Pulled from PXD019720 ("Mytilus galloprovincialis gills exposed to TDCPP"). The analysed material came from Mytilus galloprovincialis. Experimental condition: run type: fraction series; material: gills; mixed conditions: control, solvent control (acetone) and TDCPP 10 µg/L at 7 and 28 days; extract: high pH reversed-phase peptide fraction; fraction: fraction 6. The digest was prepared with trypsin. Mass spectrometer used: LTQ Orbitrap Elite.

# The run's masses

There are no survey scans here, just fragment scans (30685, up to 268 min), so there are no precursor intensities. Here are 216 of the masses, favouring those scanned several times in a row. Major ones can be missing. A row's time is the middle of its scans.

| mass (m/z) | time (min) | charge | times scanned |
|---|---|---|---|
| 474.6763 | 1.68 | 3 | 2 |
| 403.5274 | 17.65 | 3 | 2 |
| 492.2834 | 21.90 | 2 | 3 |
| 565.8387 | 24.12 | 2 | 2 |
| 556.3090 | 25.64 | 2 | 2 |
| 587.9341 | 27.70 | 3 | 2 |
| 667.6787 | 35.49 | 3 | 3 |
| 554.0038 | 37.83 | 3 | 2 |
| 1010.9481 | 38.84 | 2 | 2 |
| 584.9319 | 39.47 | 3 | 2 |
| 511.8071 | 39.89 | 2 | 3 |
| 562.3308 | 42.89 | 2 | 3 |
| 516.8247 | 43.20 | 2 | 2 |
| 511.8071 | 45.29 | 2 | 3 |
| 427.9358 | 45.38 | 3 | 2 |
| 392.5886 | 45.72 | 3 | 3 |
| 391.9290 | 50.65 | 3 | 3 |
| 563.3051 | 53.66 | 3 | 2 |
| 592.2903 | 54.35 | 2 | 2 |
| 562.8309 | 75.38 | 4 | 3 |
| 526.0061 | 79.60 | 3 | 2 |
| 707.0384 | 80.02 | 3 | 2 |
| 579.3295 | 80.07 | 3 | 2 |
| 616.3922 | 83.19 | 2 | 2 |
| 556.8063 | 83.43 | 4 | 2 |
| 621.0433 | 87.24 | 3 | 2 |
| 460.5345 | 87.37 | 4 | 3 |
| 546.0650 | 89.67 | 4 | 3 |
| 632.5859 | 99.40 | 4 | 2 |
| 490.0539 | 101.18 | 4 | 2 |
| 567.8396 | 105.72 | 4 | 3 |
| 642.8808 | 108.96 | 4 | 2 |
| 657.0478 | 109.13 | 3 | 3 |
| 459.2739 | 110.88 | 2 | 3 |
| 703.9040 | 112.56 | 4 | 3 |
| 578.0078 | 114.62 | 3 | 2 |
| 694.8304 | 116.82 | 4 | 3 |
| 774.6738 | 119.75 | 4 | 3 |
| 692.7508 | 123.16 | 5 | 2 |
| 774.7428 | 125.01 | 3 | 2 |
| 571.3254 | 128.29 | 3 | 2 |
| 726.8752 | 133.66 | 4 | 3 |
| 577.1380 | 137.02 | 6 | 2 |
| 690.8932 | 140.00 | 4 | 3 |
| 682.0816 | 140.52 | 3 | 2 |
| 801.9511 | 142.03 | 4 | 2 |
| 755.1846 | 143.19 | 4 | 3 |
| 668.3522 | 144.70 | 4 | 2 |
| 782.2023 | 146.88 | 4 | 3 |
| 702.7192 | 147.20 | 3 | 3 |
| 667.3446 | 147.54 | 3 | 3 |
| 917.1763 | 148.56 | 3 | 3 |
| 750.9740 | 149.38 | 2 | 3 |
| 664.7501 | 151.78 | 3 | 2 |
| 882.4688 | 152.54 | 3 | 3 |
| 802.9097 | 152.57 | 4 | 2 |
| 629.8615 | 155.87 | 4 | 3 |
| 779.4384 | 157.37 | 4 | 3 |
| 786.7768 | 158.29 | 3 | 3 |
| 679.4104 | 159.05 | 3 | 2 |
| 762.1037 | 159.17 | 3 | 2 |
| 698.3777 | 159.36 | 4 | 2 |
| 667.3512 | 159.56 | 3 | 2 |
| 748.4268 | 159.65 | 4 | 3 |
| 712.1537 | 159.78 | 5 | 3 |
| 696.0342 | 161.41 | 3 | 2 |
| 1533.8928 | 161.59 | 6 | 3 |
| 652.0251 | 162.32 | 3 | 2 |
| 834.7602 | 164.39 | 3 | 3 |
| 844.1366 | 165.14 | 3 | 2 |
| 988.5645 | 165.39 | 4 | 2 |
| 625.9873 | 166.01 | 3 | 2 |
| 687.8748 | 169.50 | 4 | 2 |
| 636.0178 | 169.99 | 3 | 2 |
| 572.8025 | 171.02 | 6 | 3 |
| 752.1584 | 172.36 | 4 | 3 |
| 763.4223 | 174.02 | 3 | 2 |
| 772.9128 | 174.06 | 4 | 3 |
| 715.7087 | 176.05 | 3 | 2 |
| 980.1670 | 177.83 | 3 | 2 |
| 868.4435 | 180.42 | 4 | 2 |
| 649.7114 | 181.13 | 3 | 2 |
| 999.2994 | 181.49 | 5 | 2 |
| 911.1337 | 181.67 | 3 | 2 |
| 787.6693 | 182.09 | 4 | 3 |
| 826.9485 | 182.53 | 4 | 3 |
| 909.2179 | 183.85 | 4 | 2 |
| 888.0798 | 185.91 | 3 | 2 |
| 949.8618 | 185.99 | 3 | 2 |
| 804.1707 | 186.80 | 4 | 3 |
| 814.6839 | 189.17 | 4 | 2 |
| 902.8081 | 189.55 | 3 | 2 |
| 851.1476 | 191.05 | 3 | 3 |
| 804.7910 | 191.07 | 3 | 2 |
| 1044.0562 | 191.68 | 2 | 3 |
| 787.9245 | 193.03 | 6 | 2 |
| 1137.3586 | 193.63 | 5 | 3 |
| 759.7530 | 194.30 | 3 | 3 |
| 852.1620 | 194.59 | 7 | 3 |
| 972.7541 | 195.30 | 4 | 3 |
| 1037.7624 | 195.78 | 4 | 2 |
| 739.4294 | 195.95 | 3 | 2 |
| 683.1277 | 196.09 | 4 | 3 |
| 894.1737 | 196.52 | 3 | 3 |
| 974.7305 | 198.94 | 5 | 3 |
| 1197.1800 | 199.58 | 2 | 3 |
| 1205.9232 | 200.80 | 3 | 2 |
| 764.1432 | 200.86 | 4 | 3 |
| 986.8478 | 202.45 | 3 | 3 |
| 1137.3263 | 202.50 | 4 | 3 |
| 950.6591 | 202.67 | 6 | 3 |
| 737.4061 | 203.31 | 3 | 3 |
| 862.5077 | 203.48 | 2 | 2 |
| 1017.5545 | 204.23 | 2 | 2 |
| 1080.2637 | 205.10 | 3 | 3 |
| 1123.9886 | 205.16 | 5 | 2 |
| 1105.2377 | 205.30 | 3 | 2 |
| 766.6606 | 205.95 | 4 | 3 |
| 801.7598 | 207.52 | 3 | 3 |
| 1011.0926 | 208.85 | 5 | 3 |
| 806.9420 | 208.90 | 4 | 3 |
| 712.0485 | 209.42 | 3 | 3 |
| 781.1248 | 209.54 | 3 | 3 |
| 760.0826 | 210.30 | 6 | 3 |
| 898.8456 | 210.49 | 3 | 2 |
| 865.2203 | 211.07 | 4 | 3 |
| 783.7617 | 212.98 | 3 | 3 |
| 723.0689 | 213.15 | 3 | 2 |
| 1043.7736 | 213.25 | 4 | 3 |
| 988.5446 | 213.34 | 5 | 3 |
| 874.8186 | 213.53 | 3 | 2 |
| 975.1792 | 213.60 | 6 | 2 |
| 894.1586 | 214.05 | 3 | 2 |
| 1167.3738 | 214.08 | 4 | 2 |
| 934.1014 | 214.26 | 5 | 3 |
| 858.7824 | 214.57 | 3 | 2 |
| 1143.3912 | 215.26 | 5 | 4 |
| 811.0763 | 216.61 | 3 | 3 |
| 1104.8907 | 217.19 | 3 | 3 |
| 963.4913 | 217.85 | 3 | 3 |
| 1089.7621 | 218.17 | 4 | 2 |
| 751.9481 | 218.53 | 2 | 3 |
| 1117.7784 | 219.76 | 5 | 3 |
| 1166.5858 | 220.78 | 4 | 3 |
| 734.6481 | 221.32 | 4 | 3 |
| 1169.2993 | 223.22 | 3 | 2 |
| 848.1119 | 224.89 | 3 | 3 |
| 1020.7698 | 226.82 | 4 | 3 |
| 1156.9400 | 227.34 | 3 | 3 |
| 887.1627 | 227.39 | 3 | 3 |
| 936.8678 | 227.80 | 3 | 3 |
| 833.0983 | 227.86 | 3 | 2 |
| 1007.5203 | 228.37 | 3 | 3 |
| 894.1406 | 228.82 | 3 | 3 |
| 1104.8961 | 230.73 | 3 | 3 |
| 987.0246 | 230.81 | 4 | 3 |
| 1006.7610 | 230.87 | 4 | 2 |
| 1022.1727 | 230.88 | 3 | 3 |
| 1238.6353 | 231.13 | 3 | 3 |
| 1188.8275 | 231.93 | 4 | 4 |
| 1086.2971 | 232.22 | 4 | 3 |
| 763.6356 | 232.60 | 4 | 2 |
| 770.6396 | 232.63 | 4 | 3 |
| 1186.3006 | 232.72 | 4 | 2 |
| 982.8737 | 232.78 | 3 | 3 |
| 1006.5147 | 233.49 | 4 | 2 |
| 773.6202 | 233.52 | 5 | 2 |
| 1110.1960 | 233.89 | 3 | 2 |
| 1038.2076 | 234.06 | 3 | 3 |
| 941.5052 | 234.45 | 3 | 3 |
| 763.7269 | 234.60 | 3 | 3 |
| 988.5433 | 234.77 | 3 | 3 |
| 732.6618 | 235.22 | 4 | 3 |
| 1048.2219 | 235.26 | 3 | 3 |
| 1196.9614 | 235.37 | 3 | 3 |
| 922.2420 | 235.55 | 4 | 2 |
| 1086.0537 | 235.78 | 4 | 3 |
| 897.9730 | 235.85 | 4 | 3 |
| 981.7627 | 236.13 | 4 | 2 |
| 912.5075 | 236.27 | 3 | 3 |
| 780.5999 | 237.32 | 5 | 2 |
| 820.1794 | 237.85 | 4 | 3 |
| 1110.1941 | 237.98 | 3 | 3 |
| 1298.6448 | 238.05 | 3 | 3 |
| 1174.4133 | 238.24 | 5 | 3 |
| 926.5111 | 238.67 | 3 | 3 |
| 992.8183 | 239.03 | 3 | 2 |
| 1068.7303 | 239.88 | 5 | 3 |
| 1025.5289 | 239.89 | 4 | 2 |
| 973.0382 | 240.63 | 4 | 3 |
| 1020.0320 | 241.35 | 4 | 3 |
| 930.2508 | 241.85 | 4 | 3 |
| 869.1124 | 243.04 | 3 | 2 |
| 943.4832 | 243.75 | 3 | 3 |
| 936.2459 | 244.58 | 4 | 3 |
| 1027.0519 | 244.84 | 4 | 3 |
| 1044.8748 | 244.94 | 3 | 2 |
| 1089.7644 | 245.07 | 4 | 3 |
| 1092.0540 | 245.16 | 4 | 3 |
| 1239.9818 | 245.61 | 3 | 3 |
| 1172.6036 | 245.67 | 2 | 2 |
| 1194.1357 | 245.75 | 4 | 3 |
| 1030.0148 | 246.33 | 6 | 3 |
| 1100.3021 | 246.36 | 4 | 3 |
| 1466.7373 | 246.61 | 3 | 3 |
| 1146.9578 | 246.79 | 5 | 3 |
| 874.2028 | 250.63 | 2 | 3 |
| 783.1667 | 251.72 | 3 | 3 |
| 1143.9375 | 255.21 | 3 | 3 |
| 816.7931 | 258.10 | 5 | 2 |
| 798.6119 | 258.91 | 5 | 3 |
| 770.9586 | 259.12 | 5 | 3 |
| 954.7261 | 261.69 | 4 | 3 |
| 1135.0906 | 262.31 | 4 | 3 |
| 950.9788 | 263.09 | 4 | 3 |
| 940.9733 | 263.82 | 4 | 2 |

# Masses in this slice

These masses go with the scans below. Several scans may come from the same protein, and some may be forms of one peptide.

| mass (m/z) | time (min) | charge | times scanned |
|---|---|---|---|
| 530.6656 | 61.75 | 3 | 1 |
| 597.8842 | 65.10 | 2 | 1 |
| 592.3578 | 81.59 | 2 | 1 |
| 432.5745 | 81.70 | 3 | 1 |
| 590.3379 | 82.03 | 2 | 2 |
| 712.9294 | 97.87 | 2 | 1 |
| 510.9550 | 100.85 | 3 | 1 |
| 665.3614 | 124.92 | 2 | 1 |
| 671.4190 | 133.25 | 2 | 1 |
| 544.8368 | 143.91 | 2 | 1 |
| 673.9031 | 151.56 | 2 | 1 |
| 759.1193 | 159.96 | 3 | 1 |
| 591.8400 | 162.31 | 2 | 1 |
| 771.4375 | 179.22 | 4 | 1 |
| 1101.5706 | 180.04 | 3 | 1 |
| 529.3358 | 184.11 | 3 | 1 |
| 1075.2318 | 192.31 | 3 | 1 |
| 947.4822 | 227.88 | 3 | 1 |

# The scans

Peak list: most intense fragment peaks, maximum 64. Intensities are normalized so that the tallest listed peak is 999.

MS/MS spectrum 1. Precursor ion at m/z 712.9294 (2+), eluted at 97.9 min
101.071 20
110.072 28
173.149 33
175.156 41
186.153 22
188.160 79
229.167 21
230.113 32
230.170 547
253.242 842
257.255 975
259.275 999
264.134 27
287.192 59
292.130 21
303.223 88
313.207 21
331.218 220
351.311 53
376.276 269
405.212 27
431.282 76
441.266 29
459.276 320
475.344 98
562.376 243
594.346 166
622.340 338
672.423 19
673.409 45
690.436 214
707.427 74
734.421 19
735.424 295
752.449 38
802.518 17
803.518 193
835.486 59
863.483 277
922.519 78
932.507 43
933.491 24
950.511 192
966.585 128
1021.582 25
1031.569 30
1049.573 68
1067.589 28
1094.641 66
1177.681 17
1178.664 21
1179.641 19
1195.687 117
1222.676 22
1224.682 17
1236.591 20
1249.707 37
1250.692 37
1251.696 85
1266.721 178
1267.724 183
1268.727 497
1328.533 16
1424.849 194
Annotated peaks: 376.276 y1 | 475.344 y2 | 562.376 y3 | 690.436 y4 | 803.518 y5 | 966.585 y6 | 1094.641 y7 | 331.218 b1 | 459.276 b2 | 622.340 b3 | 735.424 b4 | 863.483 b5 | 950.511 b6 | 672.423 y4-H2O | 673.409 y4-NH3 | 441.266 b2-H2O | 932.507 b6-H2O | 933.491 b6-NH3 | 1031.569 b7-H2O | 303.223 a1 | 431.282 a2 | 594.346 a3 | 707.427 a4 | 835.486 a5 | 922.519 a6 | 1424.849 precursor | 405.212 int QYL | 101.071 imm. Q | 230.170 tag ion
Call: (tmt)-TQYLQSVK(tmt)
Est. probability: 99%

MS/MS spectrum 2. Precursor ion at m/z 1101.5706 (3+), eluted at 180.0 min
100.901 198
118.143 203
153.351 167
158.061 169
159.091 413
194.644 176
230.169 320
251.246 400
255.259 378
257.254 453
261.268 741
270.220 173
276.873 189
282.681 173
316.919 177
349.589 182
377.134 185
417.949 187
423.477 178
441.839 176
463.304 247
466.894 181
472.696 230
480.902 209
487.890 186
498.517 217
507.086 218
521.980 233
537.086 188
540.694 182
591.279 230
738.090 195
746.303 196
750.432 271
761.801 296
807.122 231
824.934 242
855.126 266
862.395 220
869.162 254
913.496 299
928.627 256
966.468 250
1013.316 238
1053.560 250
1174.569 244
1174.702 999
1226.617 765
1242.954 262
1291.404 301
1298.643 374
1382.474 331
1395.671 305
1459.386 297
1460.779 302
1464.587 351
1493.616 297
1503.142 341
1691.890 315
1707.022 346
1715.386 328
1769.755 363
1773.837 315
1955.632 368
Annotated peaks: 463.304 y2 | 282.681 y3++ | 750.432 y4 | 913.496 y5 | 1226.617 y8 | 1174.702 b6 | 862.395 y13-NH3++ | 159.091 imm. W | 230.169 tag ion
Call: (tmt)-YK(tmt)PEVVWSDGAWEAPDTYWTSK(tmt)
Est. probability: 75%
Could also be: something unlisted (prob. 25%)

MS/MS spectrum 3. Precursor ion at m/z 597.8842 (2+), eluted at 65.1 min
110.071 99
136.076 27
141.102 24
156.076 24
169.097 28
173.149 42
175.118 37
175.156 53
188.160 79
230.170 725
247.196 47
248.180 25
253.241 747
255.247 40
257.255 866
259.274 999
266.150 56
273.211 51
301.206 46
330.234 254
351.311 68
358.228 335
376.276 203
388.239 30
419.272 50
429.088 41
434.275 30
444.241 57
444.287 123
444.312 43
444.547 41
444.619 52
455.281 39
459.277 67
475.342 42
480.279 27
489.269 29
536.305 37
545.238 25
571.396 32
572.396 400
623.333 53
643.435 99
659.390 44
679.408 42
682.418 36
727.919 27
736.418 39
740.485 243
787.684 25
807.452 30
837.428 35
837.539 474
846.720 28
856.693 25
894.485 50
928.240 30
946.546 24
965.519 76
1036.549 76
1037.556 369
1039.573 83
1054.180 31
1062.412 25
Annotated peaks: 376.276 y1 | 475.342 y2 | 572.396 y3 | 643.435 y4 | 740.485 y5 | 837.539 y6 | 419.272 y6++ | 358.228 b1 | 455.281 b2 | 330.234 a1 | 266.150 int PPA | 230.170 tag ion
Call: (tmt)-QPPAPVK(tmt)
Est. probability: 99%
Probable second peptide in the scan: (tmt)-ASALSC(cam)K(tmt), charge 2, m/z 597.85; its peaks: 388.239 b2 | 459.277 b3 | 536.305 y2 | 623.333 y3 | 659.390 b5 | 736.418 y4 | 894.485 y6

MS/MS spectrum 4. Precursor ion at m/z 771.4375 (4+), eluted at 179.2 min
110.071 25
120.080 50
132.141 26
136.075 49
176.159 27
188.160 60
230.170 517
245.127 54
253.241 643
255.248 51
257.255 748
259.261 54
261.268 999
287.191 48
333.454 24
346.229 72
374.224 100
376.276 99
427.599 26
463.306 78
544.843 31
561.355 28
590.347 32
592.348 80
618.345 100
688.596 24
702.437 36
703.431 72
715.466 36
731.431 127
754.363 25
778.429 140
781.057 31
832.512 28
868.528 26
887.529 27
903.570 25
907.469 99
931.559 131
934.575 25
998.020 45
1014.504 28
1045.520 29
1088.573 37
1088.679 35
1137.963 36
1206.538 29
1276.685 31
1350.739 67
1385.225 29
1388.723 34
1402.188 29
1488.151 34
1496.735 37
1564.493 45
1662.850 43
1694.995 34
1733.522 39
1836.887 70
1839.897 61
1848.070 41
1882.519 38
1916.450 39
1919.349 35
Annotated peaks: 376.276 y1 | 463.306 y2 | 592.348 y3 | 778.429 y4 | 907.469 y5 | 998.020 y12++ | 287.191 b1 | 374.224 b2 | 618.345 b4 | 731.431 b5 | 1088.679 b6 | 544.843 b6++ | 346.229 a2 | 590.347 a4 | 703.431 a5 | 120.080 imm. F | 230.170 tag ion
Call: (tmt)-GSPFIK(tmt)PFEDEIK(tmt)EWESK(tmt)
Est. probability: 99%

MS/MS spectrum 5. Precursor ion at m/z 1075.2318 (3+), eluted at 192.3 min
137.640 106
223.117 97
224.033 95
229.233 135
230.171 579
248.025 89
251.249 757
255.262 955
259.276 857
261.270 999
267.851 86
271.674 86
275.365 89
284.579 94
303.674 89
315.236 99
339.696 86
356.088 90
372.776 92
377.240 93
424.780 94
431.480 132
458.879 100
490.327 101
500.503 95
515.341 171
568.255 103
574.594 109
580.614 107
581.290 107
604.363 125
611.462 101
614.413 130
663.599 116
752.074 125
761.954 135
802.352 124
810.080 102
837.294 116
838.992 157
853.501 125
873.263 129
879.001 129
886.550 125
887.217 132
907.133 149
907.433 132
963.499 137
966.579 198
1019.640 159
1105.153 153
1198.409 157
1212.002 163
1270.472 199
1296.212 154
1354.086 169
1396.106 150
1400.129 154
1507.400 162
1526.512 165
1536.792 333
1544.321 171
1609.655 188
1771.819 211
Annotated peaks: 853.501 y5 | 966.579 y6 | 377.240 b1 | 490.327 b2 | 604.363 b3 | 963.499 b6 | 230.171 tag ion
Call: (tmt)-FINTEEFNDK(tmt)VESMDLTTFQK(tmt)
Est. probability: 80%
Could also be: something unlisted (prob. 20%)

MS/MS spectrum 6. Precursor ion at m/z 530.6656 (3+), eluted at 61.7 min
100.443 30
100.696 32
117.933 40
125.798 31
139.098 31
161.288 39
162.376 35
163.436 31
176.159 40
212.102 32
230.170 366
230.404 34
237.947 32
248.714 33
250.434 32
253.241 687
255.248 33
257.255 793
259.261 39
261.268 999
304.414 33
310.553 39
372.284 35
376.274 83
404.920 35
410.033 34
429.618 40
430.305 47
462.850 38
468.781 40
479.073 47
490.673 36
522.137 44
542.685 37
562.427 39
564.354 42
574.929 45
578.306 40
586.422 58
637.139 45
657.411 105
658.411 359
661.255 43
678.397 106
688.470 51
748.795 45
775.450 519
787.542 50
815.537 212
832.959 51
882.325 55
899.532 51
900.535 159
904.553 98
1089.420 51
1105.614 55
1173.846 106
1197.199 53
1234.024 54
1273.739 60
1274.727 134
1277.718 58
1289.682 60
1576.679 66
Annotated peaks: 376.274 y1 | 564.354 y3 | 678.397 y4 | 775.450 y5 | 815.537 b3 | 787.542 a3 | 230.170 tag ion
Call: (tmt)-K(tmt)IDPNTSK(tmt)
Est. probability: 90%

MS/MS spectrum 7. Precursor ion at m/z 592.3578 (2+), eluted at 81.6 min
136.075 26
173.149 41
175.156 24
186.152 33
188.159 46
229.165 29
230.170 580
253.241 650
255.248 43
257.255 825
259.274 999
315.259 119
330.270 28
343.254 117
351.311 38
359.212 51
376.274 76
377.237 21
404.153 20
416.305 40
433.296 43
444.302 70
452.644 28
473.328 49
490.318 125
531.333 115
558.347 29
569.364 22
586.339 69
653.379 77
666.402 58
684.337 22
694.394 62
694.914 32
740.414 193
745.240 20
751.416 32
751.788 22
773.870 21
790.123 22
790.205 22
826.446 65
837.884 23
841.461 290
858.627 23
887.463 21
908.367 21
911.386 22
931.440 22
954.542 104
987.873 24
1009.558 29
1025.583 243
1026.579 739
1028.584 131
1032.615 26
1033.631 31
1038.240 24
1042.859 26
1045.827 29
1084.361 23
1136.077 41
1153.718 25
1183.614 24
Annotated peaks: 376.274 y1 | 433.296 y2 | 490.318 y3 | 653.379 y4 | 740.414 y5 | 841.461 y6 | 343.254 b1 | 444.302 b2 | 531.333 b3 | 694.394 b4 | 751.416 b5 | 315.259 a1 | 416.305 a2 | 666.402 a4 | 136.075 imm. Y | 230.170 tag ion
Call: (tmt)-LTSYGGK(tmt)
Est. probability: 99%

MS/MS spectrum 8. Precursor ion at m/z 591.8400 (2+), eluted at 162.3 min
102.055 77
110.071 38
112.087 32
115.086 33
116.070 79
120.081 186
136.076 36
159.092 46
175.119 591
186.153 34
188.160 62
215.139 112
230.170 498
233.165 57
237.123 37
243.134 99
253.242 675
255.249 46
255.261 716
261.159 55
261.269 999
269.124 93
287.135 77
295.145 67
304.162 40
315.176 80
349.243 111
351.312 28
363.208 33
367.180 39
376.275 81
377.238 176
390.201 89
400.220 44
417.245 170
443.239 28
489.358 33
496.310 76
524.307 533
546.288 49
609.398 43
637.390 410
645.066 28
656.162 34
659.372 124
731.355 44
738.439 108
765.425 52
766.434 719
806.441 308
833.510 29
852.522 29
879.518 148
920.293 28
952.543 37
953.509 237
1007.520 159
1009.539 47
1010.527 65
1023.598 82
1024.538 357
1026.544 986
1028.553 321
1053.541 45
Annotated peaks: 175.119 y1 | 304.162 y2 | 417.245 y3 | 546.288 y4 | 659.372 y5 | 806.441 y6 | 377.238 b1 | 524.307 b2 | 637.390 b3 | 766.434 b4 | 879.518 b5 | 287.135 y2-NH3 | 400.220 y3-NH3 | 349.243 a1 | 496.310 a2 | 609.398 a3 | 738.439 a4 | 390.201 int FLE | 102.055 imm. E | 112.087 imm. R-NH3 | 120.081 imm. F | 230.170 tag ion
Call: (tmt)-FFLELER
Est. probability: 99%

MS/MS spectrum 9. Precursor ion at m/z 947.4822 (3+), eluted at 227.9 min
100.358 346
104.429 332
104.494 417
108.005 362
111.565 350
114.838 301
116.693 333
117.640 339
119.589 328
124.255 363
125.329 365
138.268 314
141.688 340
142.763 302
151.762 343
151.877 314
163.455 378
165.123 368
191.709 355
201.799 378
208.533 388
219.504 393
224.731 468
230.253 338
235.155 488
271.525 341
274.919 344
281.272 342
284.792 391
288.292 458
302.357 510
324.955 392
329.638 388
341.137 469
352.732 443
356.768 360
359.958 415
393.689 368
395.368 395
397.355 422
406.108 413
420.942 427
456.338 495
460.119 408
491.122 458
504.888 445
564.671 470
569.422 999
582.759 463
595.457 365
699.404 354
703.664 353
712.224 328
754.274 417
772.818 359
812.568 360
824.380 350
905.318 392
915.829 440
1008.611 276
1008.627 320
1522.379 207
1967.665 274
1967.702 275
Annotated peaks: 824.380 y7 | 456.338 b2 | 569.422 b3 | 1008.627 b7
Call: (tmt)-LIIPNLDITDAGDYIC(cam)SGIYNDR
Est. probability: 60%
Could also be: something unlisted (prob. 40%)

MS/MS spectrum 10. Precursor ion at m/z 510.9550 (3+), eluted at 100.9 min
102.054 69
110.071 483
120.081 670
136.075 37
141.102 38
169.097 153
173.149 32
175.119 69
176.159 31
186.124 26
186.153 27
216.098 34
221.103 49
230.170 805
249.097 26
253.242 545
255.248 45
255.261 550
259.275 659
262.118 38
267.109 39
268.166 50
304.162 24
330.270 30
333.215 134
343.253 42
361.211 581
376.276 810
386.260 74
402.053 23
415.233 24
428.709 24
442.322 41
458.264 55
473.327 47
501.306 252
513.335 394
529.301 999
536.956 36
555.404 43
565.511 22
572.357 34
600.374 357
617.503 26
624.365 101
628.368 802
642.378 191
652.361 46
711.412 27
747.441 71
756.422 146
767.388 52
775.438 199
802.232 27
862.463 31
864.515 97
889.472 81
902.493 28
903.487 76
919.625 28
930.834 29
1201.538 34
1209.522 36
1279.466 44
Annotated peaks: 376.276 y1 | 513.335 y2 | 642.378 y3 | 756.422 y4 | 903.487 y5 | 361.211 b1 | 458.264 b2 | 529.301 b3 | 628.368 b4 | 775.438 b5 | 624.365 y3-H2O | 333.215 a1 | 501.306 a3 | 600.374 a4 | 747.441 a5 | 141.102 int PA-CO | 169.097 int PA | 249.097 int EH-H2O | 262.118 int FN | 267.109 int EH | 268.166 int PAV | 415.233 int PAVF | 102.054 imm. E | 110.071 imm. H | 120.081 imm. F | 230.170 tag ion
Call: (tmt)-MPAVFNEHK(tmt)
Est. probability: 99%

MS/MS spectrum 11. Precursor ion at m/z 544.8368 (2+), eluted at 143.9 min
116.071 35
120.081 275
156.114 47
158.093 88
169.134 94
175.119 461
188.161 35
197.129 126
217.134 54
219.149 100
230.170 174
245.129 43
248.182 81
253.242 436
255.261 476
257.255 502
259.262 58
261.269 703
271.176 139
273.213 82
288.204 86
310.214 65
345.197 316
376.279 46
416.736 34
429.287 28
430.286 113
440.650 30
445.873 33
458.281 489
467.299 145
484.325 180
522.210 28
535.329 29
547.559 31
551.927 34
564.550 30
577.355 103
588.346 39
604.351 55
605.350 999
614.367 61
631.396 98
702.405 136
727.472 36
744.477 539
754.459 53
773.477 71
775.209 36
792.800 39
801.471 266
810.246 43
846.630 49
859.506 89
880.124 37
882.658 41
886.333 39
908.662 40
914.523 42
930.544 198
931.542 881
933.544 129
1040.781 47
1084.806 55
Annotated peaks: 175.119 y1 | 288.204 y2 | 484.325 y4 | 631.396 y5 | 744.477 y6 | 345.197 b1 | 458.281 b2 | 605.350 b3 | 702.405 b4 | 801.471 b5 | 158.093 y1-NH3 | 271.176 y2-NH3 | 467.299 y4-NH3 | 614.367 y5-NH3 | 430.286 a2 | 577.355 a3 | 773.477 a5 | 169.134 int PV-CO | 197.129 int PV | 217.134 int FP-CO | 245.129 int FP | 310.214 int PVL | 120.081 imm. F | 230.170 tag ion
Call: (tmt)-DIFPVLR
Est. probability: 99%

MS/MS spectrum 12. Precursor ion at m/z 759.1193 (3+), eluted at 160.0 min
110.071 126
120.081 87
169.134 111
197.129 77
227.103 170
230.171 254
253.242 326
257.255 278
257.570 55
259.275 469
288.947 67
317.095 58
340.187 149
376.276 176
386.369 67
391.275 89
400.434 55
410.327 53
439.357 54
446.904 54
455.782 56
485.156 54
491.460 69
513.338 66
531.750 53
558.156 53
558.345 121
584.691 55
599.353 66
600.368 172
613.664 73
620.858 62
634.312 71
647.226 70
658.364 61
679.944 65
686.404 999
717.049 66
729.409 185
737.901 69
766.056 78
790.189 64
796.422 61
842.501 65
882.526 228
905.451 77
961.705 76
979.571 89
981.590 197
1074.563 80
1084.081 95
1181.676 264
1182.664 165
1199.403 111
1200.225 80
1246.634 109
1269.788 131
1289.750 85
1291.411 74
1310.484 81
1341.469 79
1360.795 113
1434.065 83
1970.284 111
Annotated peaks: 376.276 y1 | 513.338 y2 | 600.368 y3 | 729.409 y4 | 842.501 y5 | 1181.676 y8 | 558.345 b3 | 686.404 b4 | 882.526 b6 | 981.590 b7 | 340.187 int LPE | 110.071 imm. H | 230.171 tag ion
Call: (tmt)-TNLQPVVLPEILESHK(tmt)
Est. probability: 99%

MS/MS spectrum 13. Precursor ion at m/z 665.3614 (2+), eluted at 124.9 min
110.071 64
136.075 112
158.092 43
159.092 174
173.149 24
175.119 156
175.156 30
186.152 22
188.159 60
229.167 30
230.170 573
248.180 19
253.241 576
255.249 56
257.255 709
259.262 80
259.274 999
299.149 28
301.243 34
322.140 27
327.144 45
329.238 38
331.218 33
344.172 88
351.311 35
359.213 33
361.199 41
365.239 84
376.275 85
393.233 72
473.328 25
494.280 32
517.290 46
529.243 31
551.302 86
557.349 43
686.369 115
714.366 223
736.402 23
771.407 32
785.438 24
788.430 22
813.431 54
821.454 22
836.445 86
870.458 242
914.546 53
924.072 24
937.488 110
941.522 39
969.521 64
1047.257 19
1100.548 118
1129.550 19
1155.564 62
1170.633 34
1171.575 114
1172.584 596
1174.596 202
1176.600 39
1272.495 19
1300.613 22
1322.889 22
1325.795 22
Annotated peaks: 175.119 y1 | 361.199 y2 | 517.290 y4 | 836.445 y7 | 937.488 y8 | 393.233 b1 | 494.280 b2 | 551.302 b3 | 714.366 b4 | 813.431 b5 | 870.458 b6 | 969.521 b7 | 158.092 y1-NH3 | 344.172 y2-NH3 | 365.239 a1 | 686.369 a4 | 785.438 a5 | 941.522 a7 | 322.140 int TGY | 136.075 imm. Y | 159.092 imm. W | 230.170 tag ion
Call: (tmt)-YTGYVGVWR
Est. probability: 99%

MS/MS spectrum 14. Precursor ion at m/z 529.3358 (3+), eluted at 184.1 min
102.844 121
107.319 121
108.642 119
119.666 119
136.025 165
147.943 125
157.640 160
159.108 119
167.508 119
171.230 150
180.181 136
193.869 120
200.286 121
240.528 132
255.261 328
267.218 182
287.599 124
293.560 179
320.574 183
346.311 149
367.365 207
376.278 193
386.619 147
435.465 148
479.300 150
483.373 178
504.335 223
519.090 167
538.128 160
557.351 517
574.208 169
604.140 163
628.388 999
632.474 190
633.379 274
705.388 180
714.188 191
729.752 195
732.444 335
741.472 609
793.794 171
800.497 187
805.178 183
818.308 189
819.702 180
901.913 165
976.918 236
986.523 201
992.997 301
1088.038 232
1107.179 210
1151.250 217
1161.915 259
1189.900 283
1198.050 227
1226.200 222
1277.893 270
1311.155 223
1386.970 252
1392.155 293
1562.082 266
Annotated peaks: 376.278 y1 | 504.335 y2 | 633.379 y3 | 732.444 y4 | 557.351 b3 | 628.388 b4 | 741.472 b5
Call: (tmt)-DVLAILVEQK(tmt)
Est. probability: 99%

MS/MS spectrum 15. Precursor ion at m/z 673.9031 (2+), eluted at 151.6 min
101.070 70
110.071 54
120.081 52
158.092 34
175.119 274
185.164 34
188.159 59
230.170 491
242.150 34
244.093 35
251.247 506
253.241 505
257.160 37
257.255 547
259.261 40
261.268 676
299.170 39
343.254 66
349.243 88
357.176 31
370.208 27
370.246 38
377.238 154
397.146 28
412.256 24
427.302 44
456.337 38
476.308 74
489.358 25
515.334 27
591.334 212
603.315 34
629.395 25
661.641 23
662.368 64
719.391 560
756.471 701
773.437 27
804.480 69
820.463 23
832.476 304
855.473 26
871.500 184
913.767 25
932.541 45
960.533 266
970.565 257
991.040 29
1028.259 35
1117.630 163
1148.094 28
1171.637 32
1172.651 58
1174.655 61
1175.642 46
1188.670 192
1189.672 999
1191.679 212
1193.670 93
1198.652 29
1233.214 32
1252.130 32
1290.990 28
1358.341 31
Annotated peaks: 175.119 y1 | 515.334 y4 | 756.471 y7 | 871.500 y8 | 970.565 y9 | 377.238 b1 | 476.308 b2 | 591.334 b3 | 662.368 b4 | 719.391 b5 | 832.476 b6 | 960.533 b7 | 158.092 y1-NH3 | 257.160 y2-NH3 | 370.246 y3-NH3 | 349.243 a1 | 804.480 a6 | 932.541 a7 | 242.150 int AGL | 244.093 int DAG | 299.170 int GLQ | 357.176 int DAGL | 370.208 int AGLQ | 412.256 int GLQL | 101.070 imm. Q | 120.081 imm. F | 230.170 tag ion
Call: (tmt)-FVDAGLQLVR
Est. probability: 99%

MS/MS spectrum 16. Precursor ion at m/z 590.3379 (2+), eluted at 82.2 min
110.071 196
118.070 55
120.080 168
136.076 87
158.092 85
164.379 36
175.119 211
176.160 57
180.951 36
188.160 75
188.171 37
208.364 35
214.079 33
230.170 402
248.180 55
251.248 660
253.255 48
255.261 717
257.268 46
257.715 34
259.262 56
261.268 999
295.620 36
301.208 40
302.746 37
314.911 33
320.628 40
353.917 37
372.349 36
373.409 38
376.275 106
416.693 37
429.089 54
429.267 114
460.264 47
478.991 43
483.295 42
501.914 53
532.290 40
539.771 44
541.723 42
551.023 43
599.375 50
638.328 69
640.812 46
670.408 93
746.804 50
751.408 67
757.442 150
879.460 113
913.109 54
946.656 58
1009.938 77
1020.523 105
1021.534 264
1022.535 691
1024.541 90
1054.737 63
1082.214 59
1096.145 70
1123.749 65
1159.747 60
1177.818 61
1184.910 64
Annotated peaks: 175.119 y1 | 638.328 y6 | 751.408 y7 | 879.460 y8 | 301.208 b1 | 429.267 b2 | 599.375 b4 | 670.408 b5 | 757.442 b6 | 158.092 y1-NH3 | 120.080 imm. F | 230.170 tag ion
Call: (tmt)-AQIGASFTR
Est. probability: 99%

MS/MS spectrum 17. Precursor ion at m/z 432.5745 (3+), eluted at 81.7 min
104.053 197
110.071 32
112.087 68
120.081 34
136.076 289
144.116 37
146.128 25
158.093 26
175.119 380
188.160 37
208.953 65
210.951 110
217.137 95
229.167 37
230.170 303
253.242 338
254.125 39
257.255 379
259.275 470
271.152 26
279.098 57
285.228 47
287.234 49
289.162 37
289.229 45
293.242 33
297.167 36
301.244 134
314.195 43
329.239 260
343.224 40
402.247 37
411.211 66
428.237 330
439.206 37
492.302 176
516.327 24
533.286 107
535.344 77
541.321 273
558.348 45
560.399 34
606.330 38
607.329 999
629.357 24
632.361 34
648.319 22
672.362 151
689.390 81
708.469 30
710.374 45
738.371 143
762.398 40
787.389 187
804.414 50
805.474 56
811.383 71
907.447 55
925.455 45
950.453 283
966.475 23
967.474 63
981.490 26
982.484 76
Annotated peaks: 175.119 y1 | 558.348 y4 | 689.390 y5 | 804.414 y6 | 967.474 y7 | 329.239 b1 | 492.302 b2 | 607.329 b3 | 738.371 b4 | 158.093 y1-NH3 | 314.195 y2-NH3 | 428.237 y3-NH3 | 541.321 y4-NH3 | 672.362 y5-NH3 | 787.389 y6-NH3 | 950.453 y7-NH3 | 301.244 a1 | 710.374 a4 | 271.152 int NR | 279.098 int YD | 104.053 imm. M | 112.087 imm. R-NH3 | 136.076 imm. Y | 230.170 tag ion
Call: (tmt)-VYDMINRR
Est. probability: 99%

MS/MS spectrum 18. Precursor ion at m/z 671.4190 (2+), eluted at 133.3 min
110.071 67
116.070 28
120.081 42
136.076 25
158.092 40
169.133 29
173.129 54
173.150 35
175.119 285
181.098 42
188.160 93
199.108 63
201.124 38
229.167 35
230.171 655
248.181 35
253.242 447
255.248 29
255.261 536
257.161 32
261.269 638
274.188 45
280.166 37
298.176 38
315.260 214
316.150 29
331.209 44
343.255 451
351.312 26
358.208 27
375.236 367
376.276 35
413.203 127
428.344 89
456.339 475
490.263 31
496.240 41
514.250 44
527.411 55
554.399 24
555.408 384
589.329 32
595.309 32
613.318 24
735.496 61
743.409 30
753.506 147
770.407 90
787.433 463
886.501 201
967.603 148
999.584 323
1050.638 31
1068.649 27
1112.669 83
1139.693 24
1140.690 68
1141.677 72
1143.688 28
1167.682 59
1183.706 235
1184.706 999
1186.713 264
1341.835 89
Annotated peaks: 175.119 y1 | 274.188 y2 | 375.236 y3 | 490.263 y4 | 589.329 y5 | 787.433 y7 | 886.501 y8 | 999.584 y9 | 343.255 b1 | 456.339 b2 | 555.408 b3 | 753.506 b5 | 967.603 b7 | 1068.649 b8 | 158.092 y1-NH3 | 257.161 y2-NH3 | 358.208 y3-NH3 | 770.407 y7-NH3 | 735.496 b5-H2O | 1050.638 b8-H2O | 315.260 a1 | 428.344 a2 | 527.411 a3 | 1341.835 precursor | 173.129 int TV-CO | 181.098 int PT-H2O | 199.108 int PT | 201.124 int TV | 280.166 int VPT-H2O | 298.176 int VPT | 316.150 int TVD | 413.203 int PTVD | 514.250 int PTVDT | 613.318 int PTVDTV | 230.171 tag ion
Call: (tmt)-IIVPTVDTVR
Est. probability: 50%
Could also be: (tmt)-LIVPTVDTVR (prob. 50%)
The I/L forms fit the peaks equally well.

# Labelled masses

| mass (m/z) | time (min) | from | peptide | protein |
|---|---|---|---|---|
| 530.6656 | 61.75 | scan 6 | (tmt)-K(tmt)IDPNTSK(tmt) | Succinate dehydrogenase [ubiquinone] iron-sulfur subunit, mitochondrial (A0A8B6BH70) |
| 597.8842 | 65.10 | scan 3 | (tmt)-QPPAPVK(tmt) | Dynein heavy chain, axonemal (A0A8B6BVQ6) |
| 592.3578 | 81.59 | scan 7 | (tmt)-LTSYGGK(tmt) | Heparan sulfate proteoglycan 2 (Perlecan) (A0A8B6H9R0) |
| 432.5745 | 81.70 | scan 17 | (tmt)-VYDMINRR | RNA helicase (A0A8B6F7Z1) |
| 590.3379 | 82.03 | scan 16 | (tmt)-AQIGASFTR | Heparan sulfate proteoglycan 2 (Perlecan) (A0A8B6H9R0) |
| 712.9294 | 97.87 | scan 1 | (tmt)-TQYLQSVK(tmt) | Succinate dehydrogenase [ubiquinone] iron-sulfur subunit, mitochondrial (A0A8B6BH70) |
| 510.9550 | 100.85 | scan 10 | (tmt)-MPAVFNEHK(tmt) | Dynein heavy chain, axonemal (A0A8B6BVQ6) |
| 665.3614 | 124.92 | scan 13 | (tmt)-YTGYVGVWR | Heparan sulfate proteoglycan 2 (Perlecan) (A0A8B6H9R0) |
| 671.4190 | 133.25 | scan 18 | (tmt)-IIVPTVDTVR (I or L uncertain) | Dynein heavy chain, axonemal (A0A8B6BVQ6) |
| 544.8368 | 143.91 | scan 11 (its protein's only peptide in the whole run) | (tmt)-DIFPVLR | Adenine phosphoribosyltransferase (A0A8B6F1T7) (rests on one peptide) |
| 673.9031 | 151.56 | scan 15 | (tmt)-FVDAGLQLVR | Dynein heavy chain, axonemal (A0A8B6BVQ6) |
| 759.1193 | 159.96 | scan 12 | (tmt)-TNLQPVVLPEILESHK(tmt) | Dynein heavy chain, axonemal (A0A8B6BVQ6) |
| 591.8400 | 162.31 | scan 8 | (tmt)-FFLELER | Dynein heavy chain, axonemal (A0A8B6BVQ6) |
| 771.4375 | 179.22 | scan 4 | (tmt)-GSPFIK(tmt)PFEDEIK(tmt)EWESK(tmt) | Dynein heavy chain, axonemal (A0A8B6BVQ6) |
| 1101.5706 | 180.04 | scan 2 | (tmt)-YK(tmt)PEVVWSDGAWEAPDTYWTSK(tmt) (uncertain) | alpha-L-fucosidase (A0A8B6GCL5), if the peptide is right |
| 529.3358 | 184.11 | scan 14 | (tmt)-DVLAILVEQK(tmt) | Dynein heavy chain, axonemal (A0A8B6BVQ6) |
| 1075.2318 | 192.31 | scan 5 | (tmt)-FINTEEFNDK(tmt)VESMDLTTFQK(tmt) (uncertain) | Dynein heavy chain, axonemal (A0A8B6BVQ6), if the peptide is right |
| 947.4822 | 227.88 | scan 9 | (tmt)-LIIPNLDITDAGDYIC(cam)SGIYNDR (uncertain) | Heparan sulfate proteoglycan 2 (Perlecan) (A0A8B6H9R0), if the peptide is right |

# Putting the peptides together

- Scans 1 and 6: 2 peptides of Succinate dehydrogenase [ubiquinone] iron-sulfur subunit, mitochondrial (MGAL_10B013957, A0A8B6BH70). These scans cover residues 114-121 and 168-175 of its 282 residues.
- Scans 3, 4, 8, 10, 12, 14, 15 and 18: 8 peptides of Dynein heavy chain, axonemal (MGAL_10B002920, A0A8B6BVQ6). These scans cover residues 447-462, 652-660, 943-960, 1239-1248, 1780-1789, 1939-1948, 2538-2544 and 2690-2696 of its 3340 residues. Scan 5 may belong here too.
- Scans 7, 13 and 16: 3 peptides of Heparan sulfate proteoglycan 2 (Perlecan) (MGAL_10B082162, A0A8B6H9R0). These scans cover residues 240-248, 1254-1260 and 1599-1607 of its 2284 residues. Scan 9 may belong here too.